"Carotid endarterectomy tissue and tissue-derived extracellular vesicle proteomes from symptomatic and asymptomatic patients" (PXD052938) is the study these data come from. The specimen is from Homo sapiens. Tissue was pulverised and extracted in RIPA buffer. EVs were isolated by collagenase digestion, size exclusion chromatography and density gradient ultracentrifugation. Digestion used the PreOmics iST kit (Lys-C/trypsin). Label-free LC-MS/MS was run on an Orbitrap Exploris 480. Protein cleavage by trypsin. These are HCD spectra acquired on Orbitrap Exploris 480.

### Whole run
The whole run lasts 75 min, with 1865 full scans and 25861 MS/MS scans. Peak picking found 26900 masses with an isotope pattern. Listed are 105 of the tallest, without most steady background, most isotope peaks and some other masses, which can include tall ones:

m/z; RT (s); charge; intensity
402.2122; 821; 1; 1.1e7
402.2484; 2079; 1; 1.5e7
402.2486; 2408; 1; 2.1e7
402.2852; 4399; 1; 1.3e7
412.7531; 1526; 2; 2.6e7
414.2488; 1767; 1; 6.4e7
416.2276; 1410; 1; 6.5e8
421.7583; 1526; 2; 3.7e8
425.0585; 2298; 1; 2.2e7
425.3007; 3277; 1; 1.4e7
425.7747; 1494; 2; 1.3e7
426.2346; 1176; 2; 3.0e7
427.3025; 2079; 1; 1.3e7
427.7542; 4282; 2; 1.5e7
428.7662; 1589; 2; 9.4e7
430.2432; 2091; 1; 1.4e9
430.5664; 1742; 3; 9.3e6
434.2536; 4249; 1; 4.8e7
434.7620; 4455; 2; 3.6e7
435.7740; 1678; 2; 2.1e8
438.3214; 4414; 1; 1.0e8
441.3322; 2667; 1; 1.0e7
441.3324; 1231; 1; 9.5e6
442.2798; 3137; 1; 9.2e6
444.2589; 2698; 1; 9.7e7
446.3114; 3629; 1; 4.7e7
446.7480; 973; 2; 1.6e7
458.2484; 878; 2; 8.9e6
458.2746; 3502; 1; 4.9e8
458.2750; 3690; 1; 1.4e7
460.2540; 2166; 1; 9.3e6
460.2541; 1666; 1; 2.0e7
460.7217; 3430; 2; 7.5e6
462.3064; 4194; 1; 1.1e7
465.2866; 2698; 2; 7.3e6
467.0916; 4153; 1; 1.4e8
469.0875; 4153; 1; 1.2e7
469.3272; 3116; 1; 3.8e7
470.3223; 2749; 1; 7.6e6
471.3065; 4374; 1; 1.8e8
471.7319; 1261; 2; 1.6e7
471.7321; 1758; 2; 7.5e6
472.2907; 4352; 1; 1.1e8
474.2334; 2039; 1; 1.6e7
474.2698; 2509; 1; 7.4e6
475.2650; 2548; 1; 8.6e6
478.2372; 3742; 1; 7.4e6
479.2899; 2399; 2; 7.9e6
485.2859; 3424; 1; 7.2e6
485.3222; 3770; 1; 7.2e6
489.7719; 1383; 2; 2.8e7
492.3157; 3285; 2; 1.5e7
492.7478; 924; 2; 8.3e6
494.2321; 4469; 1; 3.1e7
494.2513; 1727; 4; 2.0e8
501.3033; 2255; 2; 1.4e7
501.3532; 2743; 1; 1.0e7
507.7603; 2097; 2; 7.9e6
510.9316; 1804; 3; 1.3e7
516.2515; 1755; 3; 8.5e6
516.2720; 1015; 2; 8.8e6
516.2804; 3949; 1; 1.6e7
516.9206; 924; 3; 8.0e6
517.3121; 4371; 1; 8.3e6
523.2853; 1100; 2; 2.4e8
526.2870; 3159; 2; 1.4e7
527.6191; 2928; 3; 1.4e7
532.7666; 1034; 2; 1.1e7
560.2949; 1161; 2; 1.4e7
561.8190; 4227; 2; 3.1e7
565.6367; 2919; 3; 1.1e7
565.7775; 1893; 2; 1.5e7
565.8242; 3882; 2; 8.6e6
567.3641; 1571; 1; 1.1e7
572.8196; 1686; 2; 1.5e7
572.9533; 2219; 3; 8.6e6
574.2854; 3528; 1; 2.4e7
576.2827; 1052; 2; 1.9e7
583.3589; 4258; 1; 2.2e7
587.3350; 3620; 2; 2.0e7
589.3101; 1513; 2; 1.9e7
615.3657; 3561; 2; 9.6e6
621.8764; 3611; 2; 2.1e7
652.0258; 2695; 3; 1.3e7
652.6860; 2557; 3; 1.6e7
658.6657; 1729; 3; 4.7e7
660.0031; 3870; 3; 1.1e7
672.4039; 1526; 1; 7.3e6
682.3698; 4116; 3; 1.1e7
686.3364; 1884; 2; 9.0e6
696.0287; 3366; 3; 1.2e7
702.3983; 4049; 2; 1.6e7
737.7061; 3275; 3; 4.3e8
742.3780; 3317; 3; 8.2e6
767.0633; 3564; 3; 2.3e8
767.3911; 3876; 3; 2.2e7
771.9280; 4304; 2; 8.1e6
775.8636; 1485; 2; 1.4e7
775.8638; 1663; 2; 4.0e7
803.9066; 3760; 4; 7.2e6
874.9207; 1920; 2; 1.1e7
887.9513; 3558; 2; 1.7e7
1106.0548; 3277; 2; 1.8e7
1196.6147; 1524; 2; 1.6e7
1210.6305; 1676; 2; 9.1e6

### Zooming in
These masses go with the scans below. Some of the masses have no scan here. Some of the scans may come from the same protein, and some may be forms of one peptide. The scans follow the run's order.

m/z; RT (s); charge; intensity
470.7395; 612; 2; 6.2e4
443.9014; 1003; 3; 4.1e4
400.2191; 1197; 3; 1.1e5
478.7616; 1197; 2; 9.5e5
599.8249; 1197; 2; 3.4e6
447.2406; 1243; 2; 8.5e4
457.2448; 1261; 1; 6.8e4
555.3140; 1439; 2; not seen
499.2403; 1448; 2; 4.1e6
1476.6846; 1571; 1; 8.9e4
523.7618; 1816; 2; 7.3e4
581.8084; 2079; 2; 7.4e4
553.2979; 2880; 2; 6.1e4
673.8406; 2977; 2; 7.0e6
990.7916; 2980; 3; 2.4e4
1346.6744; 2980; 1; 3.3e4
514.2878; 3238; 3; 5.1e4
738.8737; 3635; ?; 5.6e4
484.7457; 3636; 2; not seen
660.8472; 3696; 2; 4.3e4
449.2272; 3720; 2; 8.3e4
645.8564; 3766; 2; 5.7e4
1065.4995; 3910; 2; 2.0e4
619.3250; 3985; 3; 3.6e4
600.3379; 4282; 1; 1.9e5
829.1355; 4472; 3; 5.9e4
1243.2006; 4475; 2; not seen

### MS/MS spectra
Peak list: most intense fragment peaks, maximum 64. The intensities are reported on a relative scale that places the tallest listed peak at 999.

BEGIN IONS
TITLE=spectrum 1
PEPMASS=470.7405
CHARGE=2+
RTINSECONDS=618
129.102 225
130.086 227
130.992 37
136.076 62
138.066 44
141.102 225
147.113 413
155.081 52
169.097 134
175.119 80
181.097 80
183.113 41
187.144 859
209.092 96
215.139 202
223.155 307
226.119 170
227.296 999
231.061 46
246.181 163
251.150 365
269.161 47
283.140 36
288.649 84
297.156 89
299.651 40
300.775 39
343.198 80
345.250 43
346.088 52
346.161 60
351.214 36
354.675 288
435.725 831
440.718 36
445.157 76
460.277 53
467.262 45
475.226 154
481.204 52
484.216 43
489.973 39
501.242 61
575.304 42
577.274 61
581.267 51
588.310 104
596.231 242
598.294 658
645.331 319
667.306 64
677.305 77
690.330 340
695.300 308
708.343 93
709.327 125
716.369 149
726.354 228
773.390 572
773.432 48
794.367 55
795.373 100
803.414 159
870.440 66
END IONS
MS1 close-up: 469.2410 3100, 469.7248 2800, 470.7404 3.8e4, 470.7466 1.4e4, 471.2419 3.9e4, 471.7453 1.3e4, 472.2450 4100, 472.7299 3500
Likeliest peptide: HLN(+0.98)DDVVK
Match confidence: confident
Protein: Caveolin-1 (CAV1, Q03135)
Explained peaks: y1 = 147.11, y2 = 246.18, y3 = 345.25, y4 = 460.28, y5 = 575.30, y6 = 690.33, y7 = 803.41, b2 = 251.15, b4 = 481.20, b5 = 596.23, b6 = 695.30, b7 = 794.37, y1-18 = 129.10, y1-17 = 130.09, a2 = 223.16, a6 = 667.31, int(N(+0.98)DD) = 346.09, int(N(+0.98)DDV) = 445.16

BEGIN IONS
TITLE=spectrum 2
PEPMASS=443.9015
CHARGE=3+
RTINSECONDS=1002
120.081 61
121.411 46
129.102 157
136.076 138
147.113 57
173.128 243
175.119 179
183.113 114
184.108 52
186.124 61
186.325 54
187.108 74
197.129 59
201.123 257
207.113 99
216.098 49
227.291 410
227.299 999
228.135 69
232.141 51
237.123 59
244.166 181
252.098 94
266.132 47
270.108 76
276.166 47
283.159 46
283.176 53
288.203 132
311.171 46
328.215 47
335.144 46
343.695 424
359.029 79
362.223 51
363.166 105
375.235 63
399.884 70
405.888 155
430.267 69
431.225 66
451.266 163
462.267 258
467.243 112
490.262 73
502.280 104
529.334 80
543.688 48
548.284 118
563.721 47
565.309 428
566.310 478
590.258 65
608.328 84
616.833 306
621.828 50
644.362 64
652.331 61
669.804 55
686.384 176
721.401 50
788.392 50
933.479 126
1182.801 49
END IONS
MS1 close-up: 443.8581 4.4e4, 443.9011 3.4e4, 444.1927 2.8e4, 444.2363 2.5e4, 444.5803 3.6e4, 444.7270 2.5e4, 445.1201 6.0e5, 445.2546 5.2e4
Likeliest peptide: NPGKPDGVNYIR
Match confidence: confident
Protein: Junctional adhesion molecule C (JAM3, Q9BX67)
Explained peaks: y1 = 175.12, y2 = 288.20, y3 = 451.27, y4 = 565.31, y4^2 = 283.16, y6 = 721.40, y8 = 933.48, y8^2 = 467.24, y11^2 = 608.33, y11^3 = 405.89, y4-17 = 548.28, b3-17 = 252.10, a2 = 184.11, int(PDG) = 270.11, int(PGK) = 283.18, Imm-Y = 136.08

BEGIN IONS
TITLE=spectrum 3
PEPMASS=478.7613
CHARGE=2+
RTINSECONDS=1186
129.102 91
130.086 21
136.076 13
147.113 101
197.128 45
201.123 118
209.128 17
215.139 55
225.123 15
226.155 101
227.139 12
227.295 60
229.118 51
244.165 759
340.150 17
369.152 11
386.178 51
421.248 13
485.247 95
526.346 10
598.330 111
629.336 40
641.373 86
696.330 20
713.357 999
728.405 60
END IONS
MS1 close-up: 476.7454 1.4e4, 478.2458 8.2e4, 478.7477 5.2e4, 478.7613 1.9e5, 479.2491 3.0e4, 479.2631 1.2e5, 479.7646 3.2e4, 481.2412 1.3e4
Likeliest peptide: DLVNRDPK
Match confidence: confident
Protein: Caveolin-1 (CAV1, Q03135) (or a close relative)
Explained peaks: y1 = 147.11, y2 = 244.17, y5 = 629.34, y6 = 728.41, y7^2 = 421.25, b2 = 229.12, b5 = 598.33, b6 = 713.36, y1-18 = 129.10, y1-17 = 130.09, y2-18 = 226.16, y2-17 = 227.14, b6-17 = 696.33, a2 = 201.12, int(NRD) = 386.18, int(VNRD) = 485.25

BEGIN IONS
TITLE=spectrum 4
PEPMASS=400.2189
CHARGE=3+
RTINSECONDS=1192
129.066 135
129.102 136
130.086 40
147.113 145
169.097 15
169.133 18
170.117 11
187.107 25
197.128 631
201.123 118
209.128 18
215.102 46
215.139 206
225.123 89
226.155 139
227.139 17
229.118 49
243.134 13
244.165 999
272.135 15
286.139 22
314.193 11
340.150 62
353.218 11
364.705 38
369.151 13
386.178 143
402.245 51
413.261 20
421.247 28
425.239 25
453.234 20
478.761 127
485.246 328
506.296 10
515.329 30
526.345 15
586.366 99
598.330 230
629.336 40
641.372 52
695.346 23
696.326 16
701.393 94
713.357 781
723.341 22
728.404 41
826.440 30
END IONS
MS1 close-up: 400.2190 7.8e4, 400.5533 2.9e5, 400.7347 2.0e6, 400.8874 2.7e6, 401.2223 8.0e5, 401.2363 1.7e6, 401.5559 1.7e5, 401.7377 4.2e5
Against scan 3, the neutral mass is about 242.13 Da heavier. The two peak together, so the shorter may have broken off the longer in the ion source. The peaks in common include scan 3's y1, y2, y5, y6 and y7^2.
Likeliest peptide: EIDLVNRDPK
Match confidence: confident
Protein: Caveolin-1 (CAV1, Q03135) (or a close relative)
Explained peaks: y1 = 147.11, y2 = 244.17, y5 = 629.34, y6 = 728.40, y6^2 = 364.71, y7^2 = 421.25, y8^2 = 478.76, b2 = 243.13, y1-18 = 129.10, y1-17 = 130.09, y2-18 = 226.16, y2-17 = 227.14, b2-18 = 225.12, b3-18 = 340.15, b4-18 = 453.23, a2 = 215.14, int(NRD) = 386.18, int(VNRD) = 485.25
Probable second peptide in the scan: VDAILNR [z=2] - b2 = 215.10, b3 = 286.14, y3 = 402.25, y4 = 515.33, y5 = 586.37, y6 = 701.39

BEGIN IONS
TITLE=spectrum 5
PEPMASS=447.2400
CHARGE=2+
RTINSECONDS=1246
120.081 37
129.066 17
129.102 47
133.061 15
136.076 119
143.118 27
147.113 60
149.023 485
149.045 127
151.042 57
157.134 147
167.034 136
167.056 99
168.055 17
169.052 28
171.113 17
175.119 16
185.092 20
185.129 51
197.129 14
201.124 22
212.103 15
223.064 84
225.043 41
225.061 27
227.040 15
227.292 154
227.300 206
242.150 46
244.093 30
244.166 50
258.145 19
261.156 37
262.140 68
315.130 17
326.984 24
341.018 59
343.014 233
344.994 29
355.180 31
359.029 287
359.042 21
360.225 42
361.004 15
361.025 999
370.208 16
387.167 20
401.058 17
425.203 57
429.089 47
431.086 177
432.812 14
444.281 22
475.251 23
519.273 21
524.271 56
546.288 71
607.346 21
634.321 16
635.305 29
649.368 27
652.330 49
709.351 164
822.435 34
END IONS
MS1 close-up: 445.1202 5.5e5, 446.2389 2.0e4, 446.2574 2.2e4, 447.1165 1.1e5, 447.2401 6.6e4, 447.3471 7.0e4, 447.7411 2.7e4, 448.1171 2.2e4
Likeliest peptide: ALYADVGGK
Match confidence: confident
Protein: Translocon-associated protein subunit delta (SSR4, P51571)
Explained peaks: y1 = 147.11, y3 = 261.16, y4 = 360.23, y5 = 475.25, y6 = 546.29, y7 = 709.35, y7^2 = 355.18, y8 = 822.44, b2 = 185.13, y1-18 = 129.10, a2 = 157.13, Imm-Y = 136.08

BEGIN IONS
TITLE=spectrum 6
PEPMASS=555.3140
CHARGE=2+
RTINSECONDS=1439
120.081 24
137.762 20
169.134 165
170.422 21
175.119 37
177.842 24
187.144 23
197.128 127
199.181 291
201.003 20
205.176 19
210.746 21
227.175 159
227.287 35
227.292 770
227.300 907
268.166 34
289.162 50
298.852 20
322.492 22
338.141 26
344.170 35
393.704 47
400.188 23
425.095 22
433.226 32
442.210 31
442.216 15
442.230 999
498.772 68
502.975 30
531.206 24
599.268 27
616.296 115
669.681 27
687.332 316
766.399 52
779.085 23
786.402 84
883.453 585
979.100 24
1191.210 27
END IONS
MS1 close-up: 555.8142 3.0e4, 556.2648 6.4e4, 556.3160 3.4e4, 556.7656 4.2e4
Likeliest peptide: ILPVAW(+3.99)HNR
Match confidence: probable
Protein: Lactadherin (MFGE8, Q08431)
Explained peaks: y1 = 175.12, y2 = 289.16, y4 = 616.30, y5 = 687.33, y5^2 = 344.17, y6 = 786.40, y6^2 = 393.70, y7 = 883.45, y7^2 = 442.23, y8^2 = 498.77, b2 = 227.18, y4-17 = 599.27, a2 = 199.18, int(PV-28) = 169.13, int(PV) = 197.13, int(PVA) = 268.17

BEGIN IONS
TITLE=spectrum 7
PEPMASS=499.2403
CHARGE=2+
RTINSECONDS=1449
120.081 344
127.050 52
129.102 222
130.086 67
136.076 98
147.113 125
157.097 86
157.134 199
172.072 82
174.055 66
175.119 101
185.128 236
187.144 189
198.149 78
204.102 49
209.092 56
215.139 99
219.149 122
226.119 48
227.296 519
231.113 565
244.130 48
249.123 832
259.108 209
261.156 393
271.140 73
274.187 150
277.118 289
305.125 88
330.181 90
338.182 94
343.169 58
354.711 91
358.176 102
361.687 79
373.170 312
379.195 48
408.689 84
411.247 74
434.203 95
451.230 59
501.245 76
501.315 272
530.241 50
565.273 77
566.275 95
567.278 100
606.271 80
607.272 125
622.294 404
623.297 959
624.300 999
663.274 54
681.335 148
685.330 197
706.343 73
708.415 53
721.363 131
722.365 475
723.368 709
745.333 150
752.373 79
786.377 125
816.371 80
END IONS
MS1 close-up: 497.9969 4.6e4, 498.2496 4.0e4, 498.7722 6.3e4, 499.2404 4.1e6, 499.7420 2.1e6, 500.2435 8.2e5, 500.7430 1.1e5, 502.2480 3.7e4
Likeliest peptide: EFVGNW(+3.99)NK
Match confidence: probable
Protein: Lactadherin (MFGE8, Q08431)
Explained peaks: y1 = 147.11, y2 = 261.16, y3 = 451.23, y4 = 565.27, y5 = 622.29, y6 = 721.36, b2 = 277.12, y1-18 = 129.10, y1-17 = 130.09, y2-17 = 244.13, y3-17 = 434.20, b2-18 = 259.11, b3-18 = 358.18, a2 = 249.12, int(VGN) = 271.14, Imm-F = 120.08

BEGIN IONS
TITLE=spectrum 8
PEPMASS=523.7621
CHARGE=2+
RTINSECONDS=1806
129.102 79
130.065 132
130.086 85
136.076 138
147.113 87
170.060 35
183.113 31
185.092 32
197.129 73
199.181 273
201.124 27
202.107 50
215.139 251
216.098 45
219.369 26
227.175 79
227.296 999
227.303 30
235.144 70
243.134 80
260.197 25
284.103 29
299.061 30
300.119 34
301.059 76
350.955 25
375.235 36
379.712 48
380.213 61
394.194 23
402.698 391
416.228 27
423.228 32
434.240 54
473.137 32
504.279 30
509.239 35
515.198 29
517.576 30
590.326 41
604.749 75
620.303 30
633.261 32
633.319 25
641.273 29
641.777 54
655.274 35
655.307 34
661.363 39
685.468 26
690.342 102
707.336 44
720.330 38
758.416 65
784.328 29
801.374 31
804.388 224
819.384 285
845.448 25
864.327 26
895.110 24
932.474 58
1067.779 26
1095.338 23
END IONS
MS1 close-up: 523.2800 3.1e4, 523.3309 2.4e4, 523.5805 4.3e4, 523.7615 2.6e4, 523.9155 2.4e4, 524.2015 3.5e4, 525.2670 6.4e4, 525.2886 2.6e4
Likeliest peptide: EIPSDAPW(+3.99)K
Match confidence: probable
Protein: Amine oxidase [flavin-containing] B (MAOB, P27338)
Explained peaks: y1 = 147.11, y3 = 434.24, y5 = 620.30, y6 = 707.34, y7 = 804.39, y7^2 = 402.70, b2 = 243.13, y1-18 = 129.10, y1-17 = 130.09, y3-18 = 416.23, a2 = 215.14, int(PSD) = 300.12

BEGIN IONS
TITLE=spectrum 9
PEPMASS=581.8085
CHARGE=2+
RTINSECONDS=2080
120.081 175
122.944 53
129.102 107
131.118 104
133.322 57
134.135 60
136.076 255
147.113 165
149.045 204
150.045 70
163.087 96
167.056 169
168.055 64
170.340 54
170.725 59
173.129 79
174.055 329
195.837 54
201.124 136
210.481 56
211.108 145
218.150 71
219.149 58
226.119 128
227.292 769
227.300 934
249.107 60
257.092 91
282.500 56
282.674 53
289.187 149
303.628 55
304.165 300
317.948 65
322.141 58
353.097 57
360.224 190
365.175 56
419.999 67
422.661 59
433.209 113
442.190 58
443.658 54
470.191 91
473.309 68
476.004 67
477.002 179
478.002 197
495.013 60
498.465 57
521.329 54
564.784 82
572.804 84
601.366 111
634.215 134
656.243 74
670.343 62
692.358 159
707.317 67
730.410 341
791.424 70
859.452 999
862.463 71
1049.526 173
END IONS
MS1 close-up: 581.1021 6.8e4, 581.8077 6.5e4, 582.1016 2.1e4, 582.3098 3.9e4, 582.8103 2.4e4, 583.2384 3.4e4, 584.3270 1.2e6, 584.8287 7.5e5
Likeliest peptide: LW(+3.99)EEQLAAAK
Match confidence: probable
Protein: Glucosidase 2 subunit beta (PRKCSH, P14314)
Explained peaks: y1 = 147.11, y2 = 218.15, y3 = 289.19, y4 = 360.22, y5 = 473.31, y6 = 601.37, y7 = 730.41, y8 = 859.45, y9 = 1049.53, b2 = 304.17, b3 = 433.21, y1-18 = 129.10, y2-17 = 201.12, p-18^2 = 572.80

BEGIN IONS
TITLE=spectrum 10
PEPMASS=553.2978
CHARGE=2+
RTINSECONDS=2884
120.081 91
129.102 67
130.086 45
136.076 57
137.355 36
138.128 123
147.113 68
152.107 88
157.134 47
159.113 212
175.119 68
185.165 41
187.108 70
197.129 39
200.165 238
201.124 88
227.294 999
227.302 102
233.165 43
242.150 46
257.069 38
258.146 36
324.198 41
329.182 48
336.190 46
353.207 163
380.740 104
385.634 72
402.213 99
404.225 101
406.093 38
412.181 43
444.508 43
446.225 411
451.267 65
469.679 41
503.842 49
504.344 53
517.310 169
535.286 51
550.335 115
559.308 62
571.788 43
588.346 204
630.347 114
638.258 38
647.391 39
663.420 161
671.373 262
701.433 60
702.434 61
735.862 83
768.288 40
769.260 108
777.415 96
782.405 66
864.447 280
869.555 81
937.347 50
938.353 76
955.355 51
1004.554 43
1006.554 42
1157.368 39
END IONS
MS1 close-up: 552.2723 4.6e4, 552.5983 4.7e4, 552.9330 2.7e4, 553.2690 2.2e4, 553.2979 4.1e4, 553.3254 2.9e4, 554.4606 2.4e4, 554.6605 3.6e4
Likeliest peptide: AGISFAIPSDK
Match confidence: confident
Protein: Serine protease HTRA1 (HTRA1, Q92743)
Explained peaks: y1 = 147.11, y4 = 446.23, y5 = 559.31, y6 = 630.35, y7 = 777.42, y8 = 864.45, b3 = 242.15, b4 = 329.18, y1-18 = 129.10, y1-17 = 130.09, Imm-F = 120.08

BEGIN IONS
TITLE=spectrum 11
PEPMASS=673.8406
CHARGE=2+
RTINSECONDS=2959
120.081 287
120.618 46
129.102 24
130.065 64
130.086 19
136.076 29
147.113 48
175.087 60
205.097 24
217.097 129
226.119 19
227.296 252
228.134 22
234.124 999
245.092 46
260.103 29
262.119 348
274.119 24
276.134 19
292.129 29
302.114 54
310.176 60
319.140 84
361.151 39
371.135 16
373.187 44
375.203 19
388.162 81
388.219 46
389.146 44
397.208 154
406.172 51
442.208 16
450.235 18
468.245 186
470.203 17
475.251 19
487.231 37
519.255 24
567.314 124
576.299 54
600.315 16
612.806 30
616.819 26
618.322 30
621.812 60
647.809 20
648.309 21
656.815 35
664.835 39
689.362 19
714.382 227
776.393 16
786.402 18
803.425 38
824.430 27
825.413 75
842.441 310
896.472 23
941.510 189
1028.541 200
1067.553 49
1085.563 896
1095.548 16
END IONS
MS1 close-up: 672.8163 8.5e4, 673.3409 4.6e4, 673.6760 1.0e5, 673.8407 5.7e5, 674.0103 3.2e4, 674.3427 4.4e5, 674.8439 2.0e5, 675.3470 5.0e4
Likeliest peptide: NFGSVQFVASYK
Match confidence: confident
Protein: Lactadherin (MFGE8, Q08431)
Explained peaks: y1 = 147.11, y2 = 310.18, y3 = 397.21, y4 = 468.25, y5 = 567.31, y6 = 714.38, y7 = 842.44, y8 = 941.51, y9 = 1028.54, y10 = 1085.56, y11^2 = 616.82, b2 = 262.12, b3 = 319.14, b4 = 406.17, y1-18 = 129.10, y1-17 = 130.09, y4-18 = 450.24, y7-18 = 824.43, y7-17 = 825.41, y10-18 = 1067.55, b2-17 = 245.09, b3-17 = 302.11, b4-18 = 388.16, b4-17 = 389.15, b5-18 = 487.23, a2 = 234.12, p-18^2 = 664.84, int(FG) = 205.10, int(VQ) = 228.13, int(FGS-18) = 274.12, int(QF) = 276.13, int(FGS) = 292.13, int(VQF) = 375.20, Imm-F = 120.08, Imm-Y = 136.08
Probable second peptide in the scan: IPEISIQDM(+15.99)TAQVTSPSGK [z=3] - y4 = 388.22, y5 = 475.25, y6 = 576.30, y8 = 803.43, b8 = 896.47

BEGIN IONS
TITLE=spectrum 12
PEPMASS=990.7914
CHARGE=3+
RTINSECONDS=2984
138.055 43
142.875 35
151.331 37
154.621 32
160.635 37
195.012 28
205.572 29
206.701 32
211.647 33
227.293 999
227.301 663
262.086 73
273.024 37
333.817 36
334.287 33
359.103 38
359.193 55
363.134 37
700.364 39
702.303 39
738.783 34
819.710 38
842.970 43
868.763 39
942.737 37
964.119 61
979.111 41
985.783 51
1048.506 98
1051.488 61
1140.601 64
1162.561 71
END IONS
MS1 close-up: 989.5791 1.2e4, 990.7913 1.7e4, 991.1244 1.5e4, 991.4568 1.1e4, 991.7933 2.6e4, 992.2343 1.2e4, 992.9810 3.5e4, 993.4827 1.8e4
Likeliest peptide: M(+15.99)NNGDVDLTSDRYSM(+15.99)VGGNLVINNPDK
Match confidence: possible
Protein: Contactin-1 (CNTN1, Q12860), if the peptide is right
Explained peaks: y3 = 359.19, y6 = 700.36, y11 = 1140.60, y19^2 = 1048.51, y21^2 = 1162.56, b2 = 262.09, b3-17 = 359.10

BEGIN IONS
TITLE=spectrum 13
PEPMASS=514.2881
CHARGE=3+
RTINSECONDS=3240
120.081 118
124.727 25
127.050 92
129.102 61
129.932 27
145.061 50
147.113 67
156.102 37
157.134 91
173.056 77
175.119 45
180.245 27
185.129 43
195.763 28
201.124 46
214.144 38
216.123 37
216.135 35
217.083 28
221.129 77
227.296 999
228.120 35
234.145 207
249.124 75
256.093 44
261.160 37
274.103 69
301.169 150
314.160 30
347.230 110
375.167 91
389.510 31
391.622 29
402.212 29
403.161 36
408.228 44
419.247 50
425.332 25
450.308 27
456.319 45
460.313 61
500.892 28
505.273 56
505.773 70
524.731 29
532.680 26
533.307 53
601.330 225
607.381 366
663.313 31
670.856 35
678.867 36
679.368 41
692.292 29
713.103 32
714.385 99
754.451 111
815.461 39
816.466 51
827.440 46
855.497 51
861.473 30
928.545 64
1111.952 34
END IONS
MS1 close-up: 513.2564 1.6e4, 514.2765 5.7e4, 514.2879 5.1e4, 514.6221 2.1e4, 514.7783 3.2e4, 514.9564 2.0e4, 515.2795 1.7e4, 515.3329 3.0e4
Likeliest peptide: IAW(+3.99)THITIPESLR
Match confidence: probable
Protein: Toll-interacting protein (TOLLIP, Q9H0E2)
Explained peaks: y1 = 175.12, y5 = 601.33, y5^2 = 301.17, y7 = 815.46, y8 = 928.55, y9^2 = 533.31, y11^2 = 678.87, y12^2 = 714.39, b2 = 185.13, b7 = 827.44, a2 = 157.13, y11^2+i = 679.37

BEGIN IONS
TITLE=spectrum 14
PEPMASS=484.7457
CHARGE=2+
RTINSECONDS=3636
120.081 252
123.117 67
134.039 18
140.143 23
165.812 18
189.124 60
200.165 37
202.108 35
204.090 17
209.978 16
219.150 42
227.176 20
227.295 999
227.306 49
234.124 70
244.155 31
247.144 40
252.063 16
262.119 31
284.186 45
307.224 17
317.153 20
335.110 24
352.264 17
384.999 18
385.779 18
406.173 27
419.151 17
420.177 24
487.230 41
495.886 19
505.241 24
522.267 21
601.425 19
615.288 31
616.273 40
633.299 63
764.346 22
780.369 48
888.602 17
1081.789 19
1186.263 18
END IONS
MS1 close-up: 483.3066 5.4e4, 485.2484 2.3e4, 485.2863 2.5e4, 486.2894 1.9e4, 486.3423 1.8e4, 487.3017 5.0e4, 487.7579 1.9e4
Relative to scan 11, the neutral mass is about 378.19 Da lighter. Shared peaks include scan 11's b2 and b4. Moved by the same mass: scan 11's y5 to 189.12 (y2 here).
Likeliest peptide: NFGSVQFVA
Match confidence: confident
Protein: Lactadherin (MFGE8, Q08431)
Explained peaks: y2 = 189.12, b2 = 262.12, b4 = 406.17, b5 = 505.24, b6 = 633.30, b7 = 780.37, b5-18 = 487.23, b6-18 = 615.29, b6-17 = 616.27, a2 = 234.12, Imm-F = 120.08

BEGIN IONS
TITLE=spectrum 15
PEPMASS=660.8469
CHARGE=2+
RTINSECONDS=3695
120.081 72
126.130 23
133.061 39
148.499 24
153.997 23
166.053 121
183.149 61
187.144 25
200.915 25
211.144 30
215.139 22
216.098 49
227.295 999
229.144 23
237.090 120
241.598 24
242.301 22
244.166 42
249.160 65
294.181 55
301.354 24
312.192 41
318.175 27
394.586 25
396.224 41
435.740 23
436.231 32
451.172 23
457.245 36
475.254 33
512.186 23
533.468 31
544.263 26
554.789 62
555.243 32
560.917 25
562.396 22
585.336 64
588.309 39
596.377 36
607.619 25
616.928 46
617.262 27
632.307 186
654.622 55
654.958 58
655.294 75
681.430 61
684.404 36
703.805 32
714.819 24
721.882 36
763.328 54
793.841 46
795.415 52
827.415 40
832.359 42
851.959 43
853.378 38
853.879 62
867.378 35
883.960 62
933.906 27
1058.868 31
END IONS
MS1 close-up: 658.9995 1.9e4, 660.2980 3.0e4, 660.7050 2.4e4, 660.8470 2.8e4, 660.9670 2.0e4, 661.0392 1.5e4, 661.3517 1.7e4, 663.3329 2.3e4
Likeliest peptide: LTPITYPQGLAM(+15.99)
Match confidence: likely
Protein: Ras-related C3 botulinum toxin substrate 1 (RAC1, P63000), if the peptide is right
Explained peaks: y1 = 166.05, y2 = 237.09, y6 = 632.31, b2 = 215.14, b3 = 312.19, b3-18 = 294.18, a2 = 187.14

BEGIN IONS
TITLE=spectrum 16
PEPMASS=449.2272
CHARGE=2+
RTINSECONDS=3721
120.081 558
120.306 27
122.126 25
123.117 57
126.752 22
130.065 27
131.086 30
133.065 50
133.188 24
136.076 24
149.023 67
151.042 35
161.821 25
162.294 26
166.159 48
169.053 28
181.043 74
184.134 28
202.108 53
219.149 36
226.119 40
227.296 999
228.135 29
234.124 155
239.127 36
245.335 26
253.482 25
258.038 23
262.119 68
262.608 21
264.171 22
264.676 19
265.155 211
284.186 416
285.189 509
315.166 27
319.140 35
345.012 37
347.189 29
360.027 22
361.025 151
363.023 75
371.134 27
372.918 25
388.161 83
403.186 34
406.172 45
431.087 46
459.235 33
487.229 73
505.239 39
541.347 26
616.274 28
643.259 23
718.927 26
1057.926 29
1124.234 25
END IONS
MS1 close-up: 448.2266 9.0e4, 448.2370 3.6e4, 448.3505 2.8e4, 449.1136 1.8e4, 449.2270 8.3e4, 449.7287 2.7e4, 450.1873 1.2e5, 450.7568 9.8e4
Compared with scan 14, the neutral mass is about 71.04 Da lighter. The peaks in common include that scan's b2, b4 and b5.
Likeliest peptide: NFGSVQFV
Match confidence: confident
Protein: Lactadherin (MFGE8, Q08431)
Explained peaks: y2 = 265.16, b2 = 262.12, b3 = 319.14, b4 = 406.17, b5 = 505.24, b4-18 = 388.16, b5-18 = 487.23, b6-17 = 616.27, a2 = 234.12, int(SVQ) = 315.17, Imm-F = 120.08

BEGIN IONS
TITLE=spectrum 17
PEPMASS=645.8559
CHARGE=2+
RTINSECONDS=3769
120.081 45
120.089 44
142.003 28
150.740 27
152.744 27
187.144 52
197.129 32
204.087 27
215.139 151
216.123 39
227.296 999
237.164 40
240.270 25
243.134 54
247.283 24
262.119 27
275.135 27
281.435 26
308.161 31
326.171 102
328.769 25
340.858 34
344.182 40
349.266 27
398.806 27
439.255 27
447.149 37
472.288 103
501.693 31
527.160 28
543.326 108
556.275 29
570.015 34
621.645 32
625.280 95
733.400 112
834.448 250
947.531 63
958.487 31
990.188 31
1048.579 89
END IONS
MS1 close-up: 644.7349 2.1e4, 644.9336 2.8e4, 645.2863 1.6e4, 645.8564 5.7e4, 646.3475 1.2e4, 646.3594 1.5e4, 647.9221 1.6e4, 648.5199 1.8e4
Likeliest peptide: ELTITW(+3.99)APLSR
Match confidence: probable
Protein: Contactin-1 (CNTN1, Q12860)
Explained peaks: y4 = 472.29, y5 = 543.33, y6 = 733.40, y7 = 834.45, y8 = 947.53, y9 = 1048.58, b2 = 243.13, b3 = 344.18, b3-18 = 326.17, b4-18 = 439.26, a2 = 215.14

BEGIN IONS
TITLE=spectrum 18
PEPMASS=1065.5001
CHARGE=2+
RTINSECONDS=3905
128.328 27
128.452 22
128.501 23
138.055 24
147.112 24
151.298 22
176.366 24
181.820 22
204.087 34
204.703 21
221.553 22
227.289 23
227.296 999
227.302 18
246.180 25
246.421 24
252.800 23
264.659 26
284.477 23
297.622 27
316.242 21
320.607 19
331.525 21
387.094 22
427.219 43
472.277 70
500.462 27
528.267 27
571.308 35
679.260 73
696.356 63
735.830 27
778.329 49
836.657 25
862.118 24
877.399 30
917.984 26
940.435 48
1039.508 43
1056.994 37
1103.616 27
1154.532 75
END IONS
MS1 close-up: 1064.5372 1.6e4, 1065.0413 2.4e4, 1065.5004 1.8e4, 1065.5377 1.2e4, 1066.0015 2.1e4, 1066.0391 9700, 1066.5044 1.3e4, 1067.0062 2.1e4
Likeliest peptide: TPEVTC(+47.98)VVVDVSHEDPEVK
Match confidence: probable
Protein: Immunoglobulin gamma-1 heavy chain (P0DOX5) (or a close relative)
Explained peaks: y1 = 147.11, y2 = 246.18, y4 = 472.28, y8 = 940.44, y9 = 1039.51, y10 = 1154.53, b4 = 427.22, b5 = 528.27, b6 = 679.26, b7 = 778.33, b8 = 877.40, p-17^2 = 1056.99

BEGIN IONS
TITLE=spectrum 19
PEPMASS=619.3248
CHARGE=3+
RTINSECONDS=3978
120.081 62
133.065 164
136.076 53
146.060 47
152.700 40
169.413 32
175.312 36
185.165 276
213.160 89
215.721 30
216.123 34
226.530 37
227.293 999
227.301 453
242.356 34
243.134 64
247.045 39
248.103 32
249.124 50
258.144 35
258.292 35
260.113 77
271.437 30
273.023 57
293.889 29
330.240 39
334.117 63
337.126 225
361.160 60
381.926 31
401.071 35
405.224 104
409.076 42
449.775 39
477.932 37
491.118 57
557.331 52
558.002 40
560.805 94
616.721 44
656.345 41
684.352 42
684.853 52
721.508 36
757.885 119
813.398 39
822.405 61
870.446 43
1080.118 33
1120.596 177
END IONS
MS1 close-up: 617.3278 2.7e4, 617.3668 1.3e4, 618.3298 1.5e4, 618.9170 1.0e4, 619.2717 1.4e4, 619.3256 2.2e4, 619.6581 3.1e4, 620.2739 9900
Likeliest peptide: VLEFGW(+3.99)PDLHTPALEK
Match confidence: possible
Protein: Tensin-1 (TNS1, Q9HBL0), if the peptide is right
Explained peaks: y5 = 557.33, y10 = 1120.60, y10^2 = 560.81, y12^2 = 684.35, y13^2 = 757.89, y14^2 = 822.41, b2 = 213.16, y2-18 = 258.14, y14-18^2 = 813.40, a2 = 185.17, Imm-F = 120.08, y12^2+i = 684.85

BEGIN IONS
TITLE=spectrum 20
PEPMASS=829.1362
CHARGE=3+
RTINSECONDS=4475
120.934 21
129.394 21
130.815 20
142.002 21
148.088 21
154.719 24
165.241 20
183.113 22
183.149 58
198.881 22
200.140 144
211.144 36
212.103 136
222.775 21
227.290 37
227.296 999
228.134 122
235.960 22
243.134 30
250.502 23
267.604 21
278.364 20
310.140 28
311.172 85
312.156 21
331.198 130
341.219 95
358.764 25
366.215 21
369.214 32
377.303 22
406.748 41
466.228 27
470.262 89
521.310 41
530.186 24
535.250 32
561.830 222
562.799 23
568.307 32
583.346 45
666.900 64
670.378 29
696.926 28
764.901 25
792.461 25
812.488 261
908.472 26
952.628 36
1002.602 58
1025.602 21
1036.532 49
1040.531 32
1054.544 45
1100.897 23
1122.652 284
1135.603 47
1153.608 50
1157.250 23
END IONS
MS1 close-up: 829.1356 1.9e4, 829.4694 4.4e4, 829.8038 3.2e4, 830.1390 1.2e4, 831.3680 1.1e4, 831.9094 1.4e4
Likeliest peptide: NLLEISGPETVPLPNVPSIALPSK
Match confidence: probable
Protein: Charged multivesicular body protein 4b (CHMP4B, Q9H444)
Explained peaks: y3 = 331.20, y8 = 812.49, y8^2 = 406.75, y10 = 1025.60, y11 = 1122.65, y11^2 = 561.83, y13^2 = 666.90, b2 = 228.13, b3 = 341.22, b4 = 470.26, b5 = 583.35, b6 = 670.38, b10 = 1054.54, b11 = 1153.61, b10-18 = 1036.53, b11-18 = 1135.60, a2 = 200.14, int(PL-28) = 183.15, int(PL) = 211.14, int(PN) = 212.10, int(LE) = 243.13, int(PNV) = 311.17, int(PSIA) = 369.21, int(PLPNV) = 521.31

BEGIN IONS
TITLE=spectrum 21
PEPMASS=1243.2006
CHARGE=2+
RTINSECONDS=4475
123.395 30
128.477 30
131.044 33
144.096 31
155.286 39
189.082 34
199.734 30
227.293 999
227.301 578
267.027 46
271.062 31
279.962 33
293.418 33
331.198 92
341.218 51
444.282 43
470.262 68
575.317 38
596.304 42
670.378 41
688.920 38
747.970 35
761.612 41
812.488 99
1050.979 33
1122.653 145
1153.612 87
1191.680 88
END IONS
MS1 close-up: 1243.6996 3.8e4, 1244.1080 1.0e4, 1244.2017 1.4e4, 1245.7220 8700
The same neutral mass as scan 20, at another charge and at about the same time. Shared peaks include that scan's b3, b4, b6, b11, y3, y8 and y11.
Likeliest peptide: NLLEISGPETVPLPNVPSIALPSK
Match confidence: probable
Protein: Charged multivesicular body protein 4b (CHMP4B, Q9H444)
Explained peaks: y3 = 331.20, y4 = 444.28, y8 = 812.49, y11 = 1122.65, b3 = 341.22, b4 = 470.26, b6 = 670.38, b11 = 1153.61

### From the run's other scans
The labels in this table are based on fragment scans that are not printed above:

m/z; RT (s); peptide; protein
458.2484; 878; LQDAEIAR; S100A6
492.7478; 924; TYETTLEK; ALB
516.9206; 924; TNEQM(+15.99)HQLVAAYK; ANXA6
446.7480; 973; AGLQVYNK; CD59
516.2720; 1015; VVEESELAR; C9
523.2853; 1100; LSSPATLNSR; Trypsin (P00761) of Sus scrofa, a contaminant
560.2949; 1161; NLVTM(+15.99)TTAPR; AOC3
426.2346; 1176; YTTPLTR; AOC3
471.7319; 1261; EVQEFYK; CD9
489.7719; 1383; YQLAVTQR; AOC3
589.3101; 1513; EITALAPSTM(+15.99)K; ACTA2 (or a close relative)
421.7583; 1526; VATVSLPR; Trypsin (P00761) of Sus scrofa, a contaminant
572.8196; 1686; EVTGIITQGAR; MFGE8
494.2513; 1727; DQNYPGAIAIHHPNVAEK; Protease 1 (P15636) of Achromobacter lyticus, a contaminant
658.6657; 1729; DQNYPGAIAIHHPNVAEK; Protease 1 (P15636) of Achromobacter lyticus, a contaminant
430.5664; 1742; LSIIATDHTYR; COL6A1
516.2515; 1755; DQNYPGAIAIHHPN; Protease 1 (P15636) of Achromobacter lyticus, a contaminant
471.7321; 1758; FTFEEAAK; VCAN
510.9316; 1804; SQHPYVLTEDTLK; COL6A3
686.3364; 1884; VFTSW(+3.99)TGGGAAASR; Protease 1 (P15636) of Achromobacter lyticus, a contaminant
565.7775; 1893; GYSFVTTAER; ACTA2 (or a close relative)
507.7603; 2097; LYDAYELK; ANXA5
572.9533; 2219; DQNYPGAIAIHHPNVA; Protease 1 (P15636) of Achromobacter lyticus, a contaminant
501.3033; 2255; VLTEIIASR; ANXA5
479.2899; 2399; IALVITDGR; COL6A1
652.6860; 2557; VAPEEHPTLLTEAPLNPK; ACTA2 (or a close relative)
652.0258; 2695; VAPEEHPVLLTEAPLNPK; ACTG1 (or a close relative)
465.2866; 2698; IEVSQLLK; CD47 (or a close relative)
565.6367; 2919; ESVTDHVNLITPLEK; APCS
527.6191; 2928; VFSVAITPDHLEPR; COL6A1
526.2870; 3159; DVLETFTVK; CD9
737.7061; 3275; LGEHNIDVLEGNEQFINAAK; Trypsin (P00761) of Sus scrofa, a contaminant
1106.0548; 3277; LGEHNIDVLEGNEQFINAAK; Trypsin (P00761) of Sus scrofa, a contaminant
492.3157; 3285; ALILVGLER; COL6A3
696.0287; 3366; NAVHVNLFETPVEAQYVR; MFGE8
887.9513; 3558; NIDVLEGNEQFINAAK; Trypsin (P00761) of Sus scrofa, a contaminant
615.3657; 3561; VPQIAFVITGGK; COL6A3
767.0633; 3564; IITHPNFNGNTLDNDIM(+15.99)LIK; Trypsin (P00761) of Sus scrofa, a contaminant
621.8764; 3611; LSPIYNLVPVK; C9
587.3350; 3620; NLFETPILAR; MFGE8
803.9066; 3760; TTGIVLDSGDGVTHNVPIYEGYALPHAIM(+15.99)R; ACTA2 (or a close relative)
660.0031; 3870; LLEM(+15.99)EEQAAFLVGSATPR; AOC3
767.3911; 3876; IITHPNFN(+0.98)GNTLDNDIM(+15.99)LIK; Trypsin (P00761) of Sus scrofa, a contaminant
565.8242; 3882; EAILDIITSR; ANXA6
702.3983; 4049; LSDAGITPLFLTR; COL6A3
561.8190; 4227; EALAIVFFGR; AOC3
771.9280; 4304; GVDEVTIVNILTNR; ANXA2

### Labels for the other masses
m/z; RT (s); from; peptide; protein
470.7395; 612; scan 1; HLN(+0.98)DDVVK; CAV1
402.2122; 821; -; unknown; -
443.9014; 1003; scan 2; NPGKPDGVNYIR; JAM3
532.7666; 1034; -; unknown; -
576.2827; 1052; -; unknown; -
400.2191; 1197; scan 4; EIDLVNRDPK; CAV1 (or a close relative)
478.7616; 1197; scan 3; DLVNRDPK; CAV1 (or a close relative)
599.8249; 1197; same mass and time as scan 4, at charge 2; EIDLVNRDPK; CAV1 (or a close relative)
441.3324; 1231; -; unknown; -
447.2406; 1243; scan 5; ALYADVGGK; SSR4
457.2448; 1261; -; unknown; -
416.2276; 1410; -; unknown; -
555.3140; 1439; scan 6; ILPVAW(+3.99)HNR; MFGE8
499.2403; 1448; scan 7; EFVGNW(+3.99)NK; MFGE8
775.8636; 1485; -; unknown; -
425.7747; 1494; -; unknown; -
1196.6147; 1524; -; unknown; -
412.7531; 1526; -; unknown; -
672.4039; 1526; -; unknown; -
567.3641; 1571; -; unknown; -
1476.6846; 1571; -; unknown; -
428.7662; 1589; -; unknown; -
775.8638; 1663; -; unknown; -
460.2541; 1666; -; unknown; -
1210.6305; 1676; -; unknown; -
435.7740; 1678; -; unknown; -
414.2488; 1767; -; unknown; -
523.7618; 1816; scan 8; EIPSDAPW(+3.99)K; MAOB
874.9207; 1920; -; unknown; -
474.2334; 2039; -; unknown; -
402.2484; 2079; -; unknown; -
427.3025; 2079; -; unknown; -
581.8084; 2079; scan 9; LW(+3.99)EEQLAAAK; PRKCSH
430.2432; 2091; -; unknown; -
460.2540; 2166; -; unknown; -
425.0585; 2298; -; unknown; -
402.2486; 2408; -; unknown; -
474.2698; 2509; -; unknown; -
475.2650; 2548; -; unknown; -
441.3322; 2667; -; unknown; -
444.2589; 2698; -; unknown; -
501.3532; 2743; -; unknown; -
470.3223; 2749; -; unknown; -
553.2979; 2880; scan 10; AGISFAIPSDK; HTRA1
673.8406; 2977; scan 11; NFGSVQFVASYK; MFGE8
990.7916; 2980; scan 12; M(+15.99)NNGDVDLTSDRYSM(+15.99)VGGNLVINNPDK (uncertain); CNTN1, if the peptide is right
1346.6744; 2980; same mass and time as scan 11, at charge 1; NFGSVQFVASYK; MFGE8
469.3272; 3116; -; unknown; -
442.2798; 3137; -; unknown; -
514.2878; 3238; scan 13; IAW(+3.99)THITIPESLR; TOLLIP
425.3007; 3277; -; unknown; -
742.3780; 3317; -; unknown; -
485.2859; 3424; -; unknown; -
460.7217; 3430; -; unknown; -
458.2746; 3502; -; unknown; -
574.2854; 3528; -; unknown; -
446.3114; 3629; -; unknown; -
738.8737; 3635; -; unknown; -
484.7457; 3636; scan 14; NFGSVQFVA; MFGE8
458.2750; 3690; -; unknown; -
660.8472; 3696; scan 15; LTPITYPQGLAM(+15.99) (uncertain); RAC1, if the peptide is right
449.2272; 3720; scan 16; NFGSVQFV; MFGE8
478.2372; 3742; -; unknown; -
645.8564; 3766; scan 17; ELTITW(+3.99)APLSR; CNTN1
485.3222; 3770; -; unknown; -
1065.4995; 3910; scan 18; TPEVTC(+47.98)VVVDVSHEDPEVK; Immunoglobulin gamma-1 heavy chain (P0DOX5) (or a close relative)
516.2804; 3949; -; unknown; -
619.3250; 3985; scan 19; VLEFGW(+3.99)PDLHTPALEK (only a guess); TNS1, if the peptide is right
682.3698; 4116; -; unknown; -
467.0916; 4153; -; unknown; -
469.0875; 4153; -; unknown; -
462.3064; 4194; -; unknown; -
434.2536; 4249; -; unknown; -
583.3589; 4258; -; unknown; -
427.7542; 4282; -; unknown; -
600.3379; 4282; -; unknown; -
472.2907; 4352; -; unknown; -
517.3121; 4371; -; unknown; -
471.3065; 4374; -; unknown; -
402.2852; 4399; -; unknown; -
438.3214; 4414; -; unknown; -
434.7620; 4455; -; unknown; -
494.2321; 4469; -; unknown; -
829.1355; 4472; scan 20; NLLEISGPETVPLPNVPSIALPSK; CHMP4B
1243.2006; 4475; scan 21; NLLEISGPETVPLPNVPSIALPSK; CHMP4B

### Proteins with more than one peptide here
- Scans 1, 3 and 4: 3 peptides of Caveolin-1 (CAV1, Q03135). These scans cover residues 48-65 of its 178 residues. 2 of the peptides could also come from a close relative.
- Scans 6, 7, 11, 14 and 16: 5 peptides of Lactadherin (MFGE8, Q08431). These scans cover residues 181-188, 309-320 and 369-377 of its 387 residues.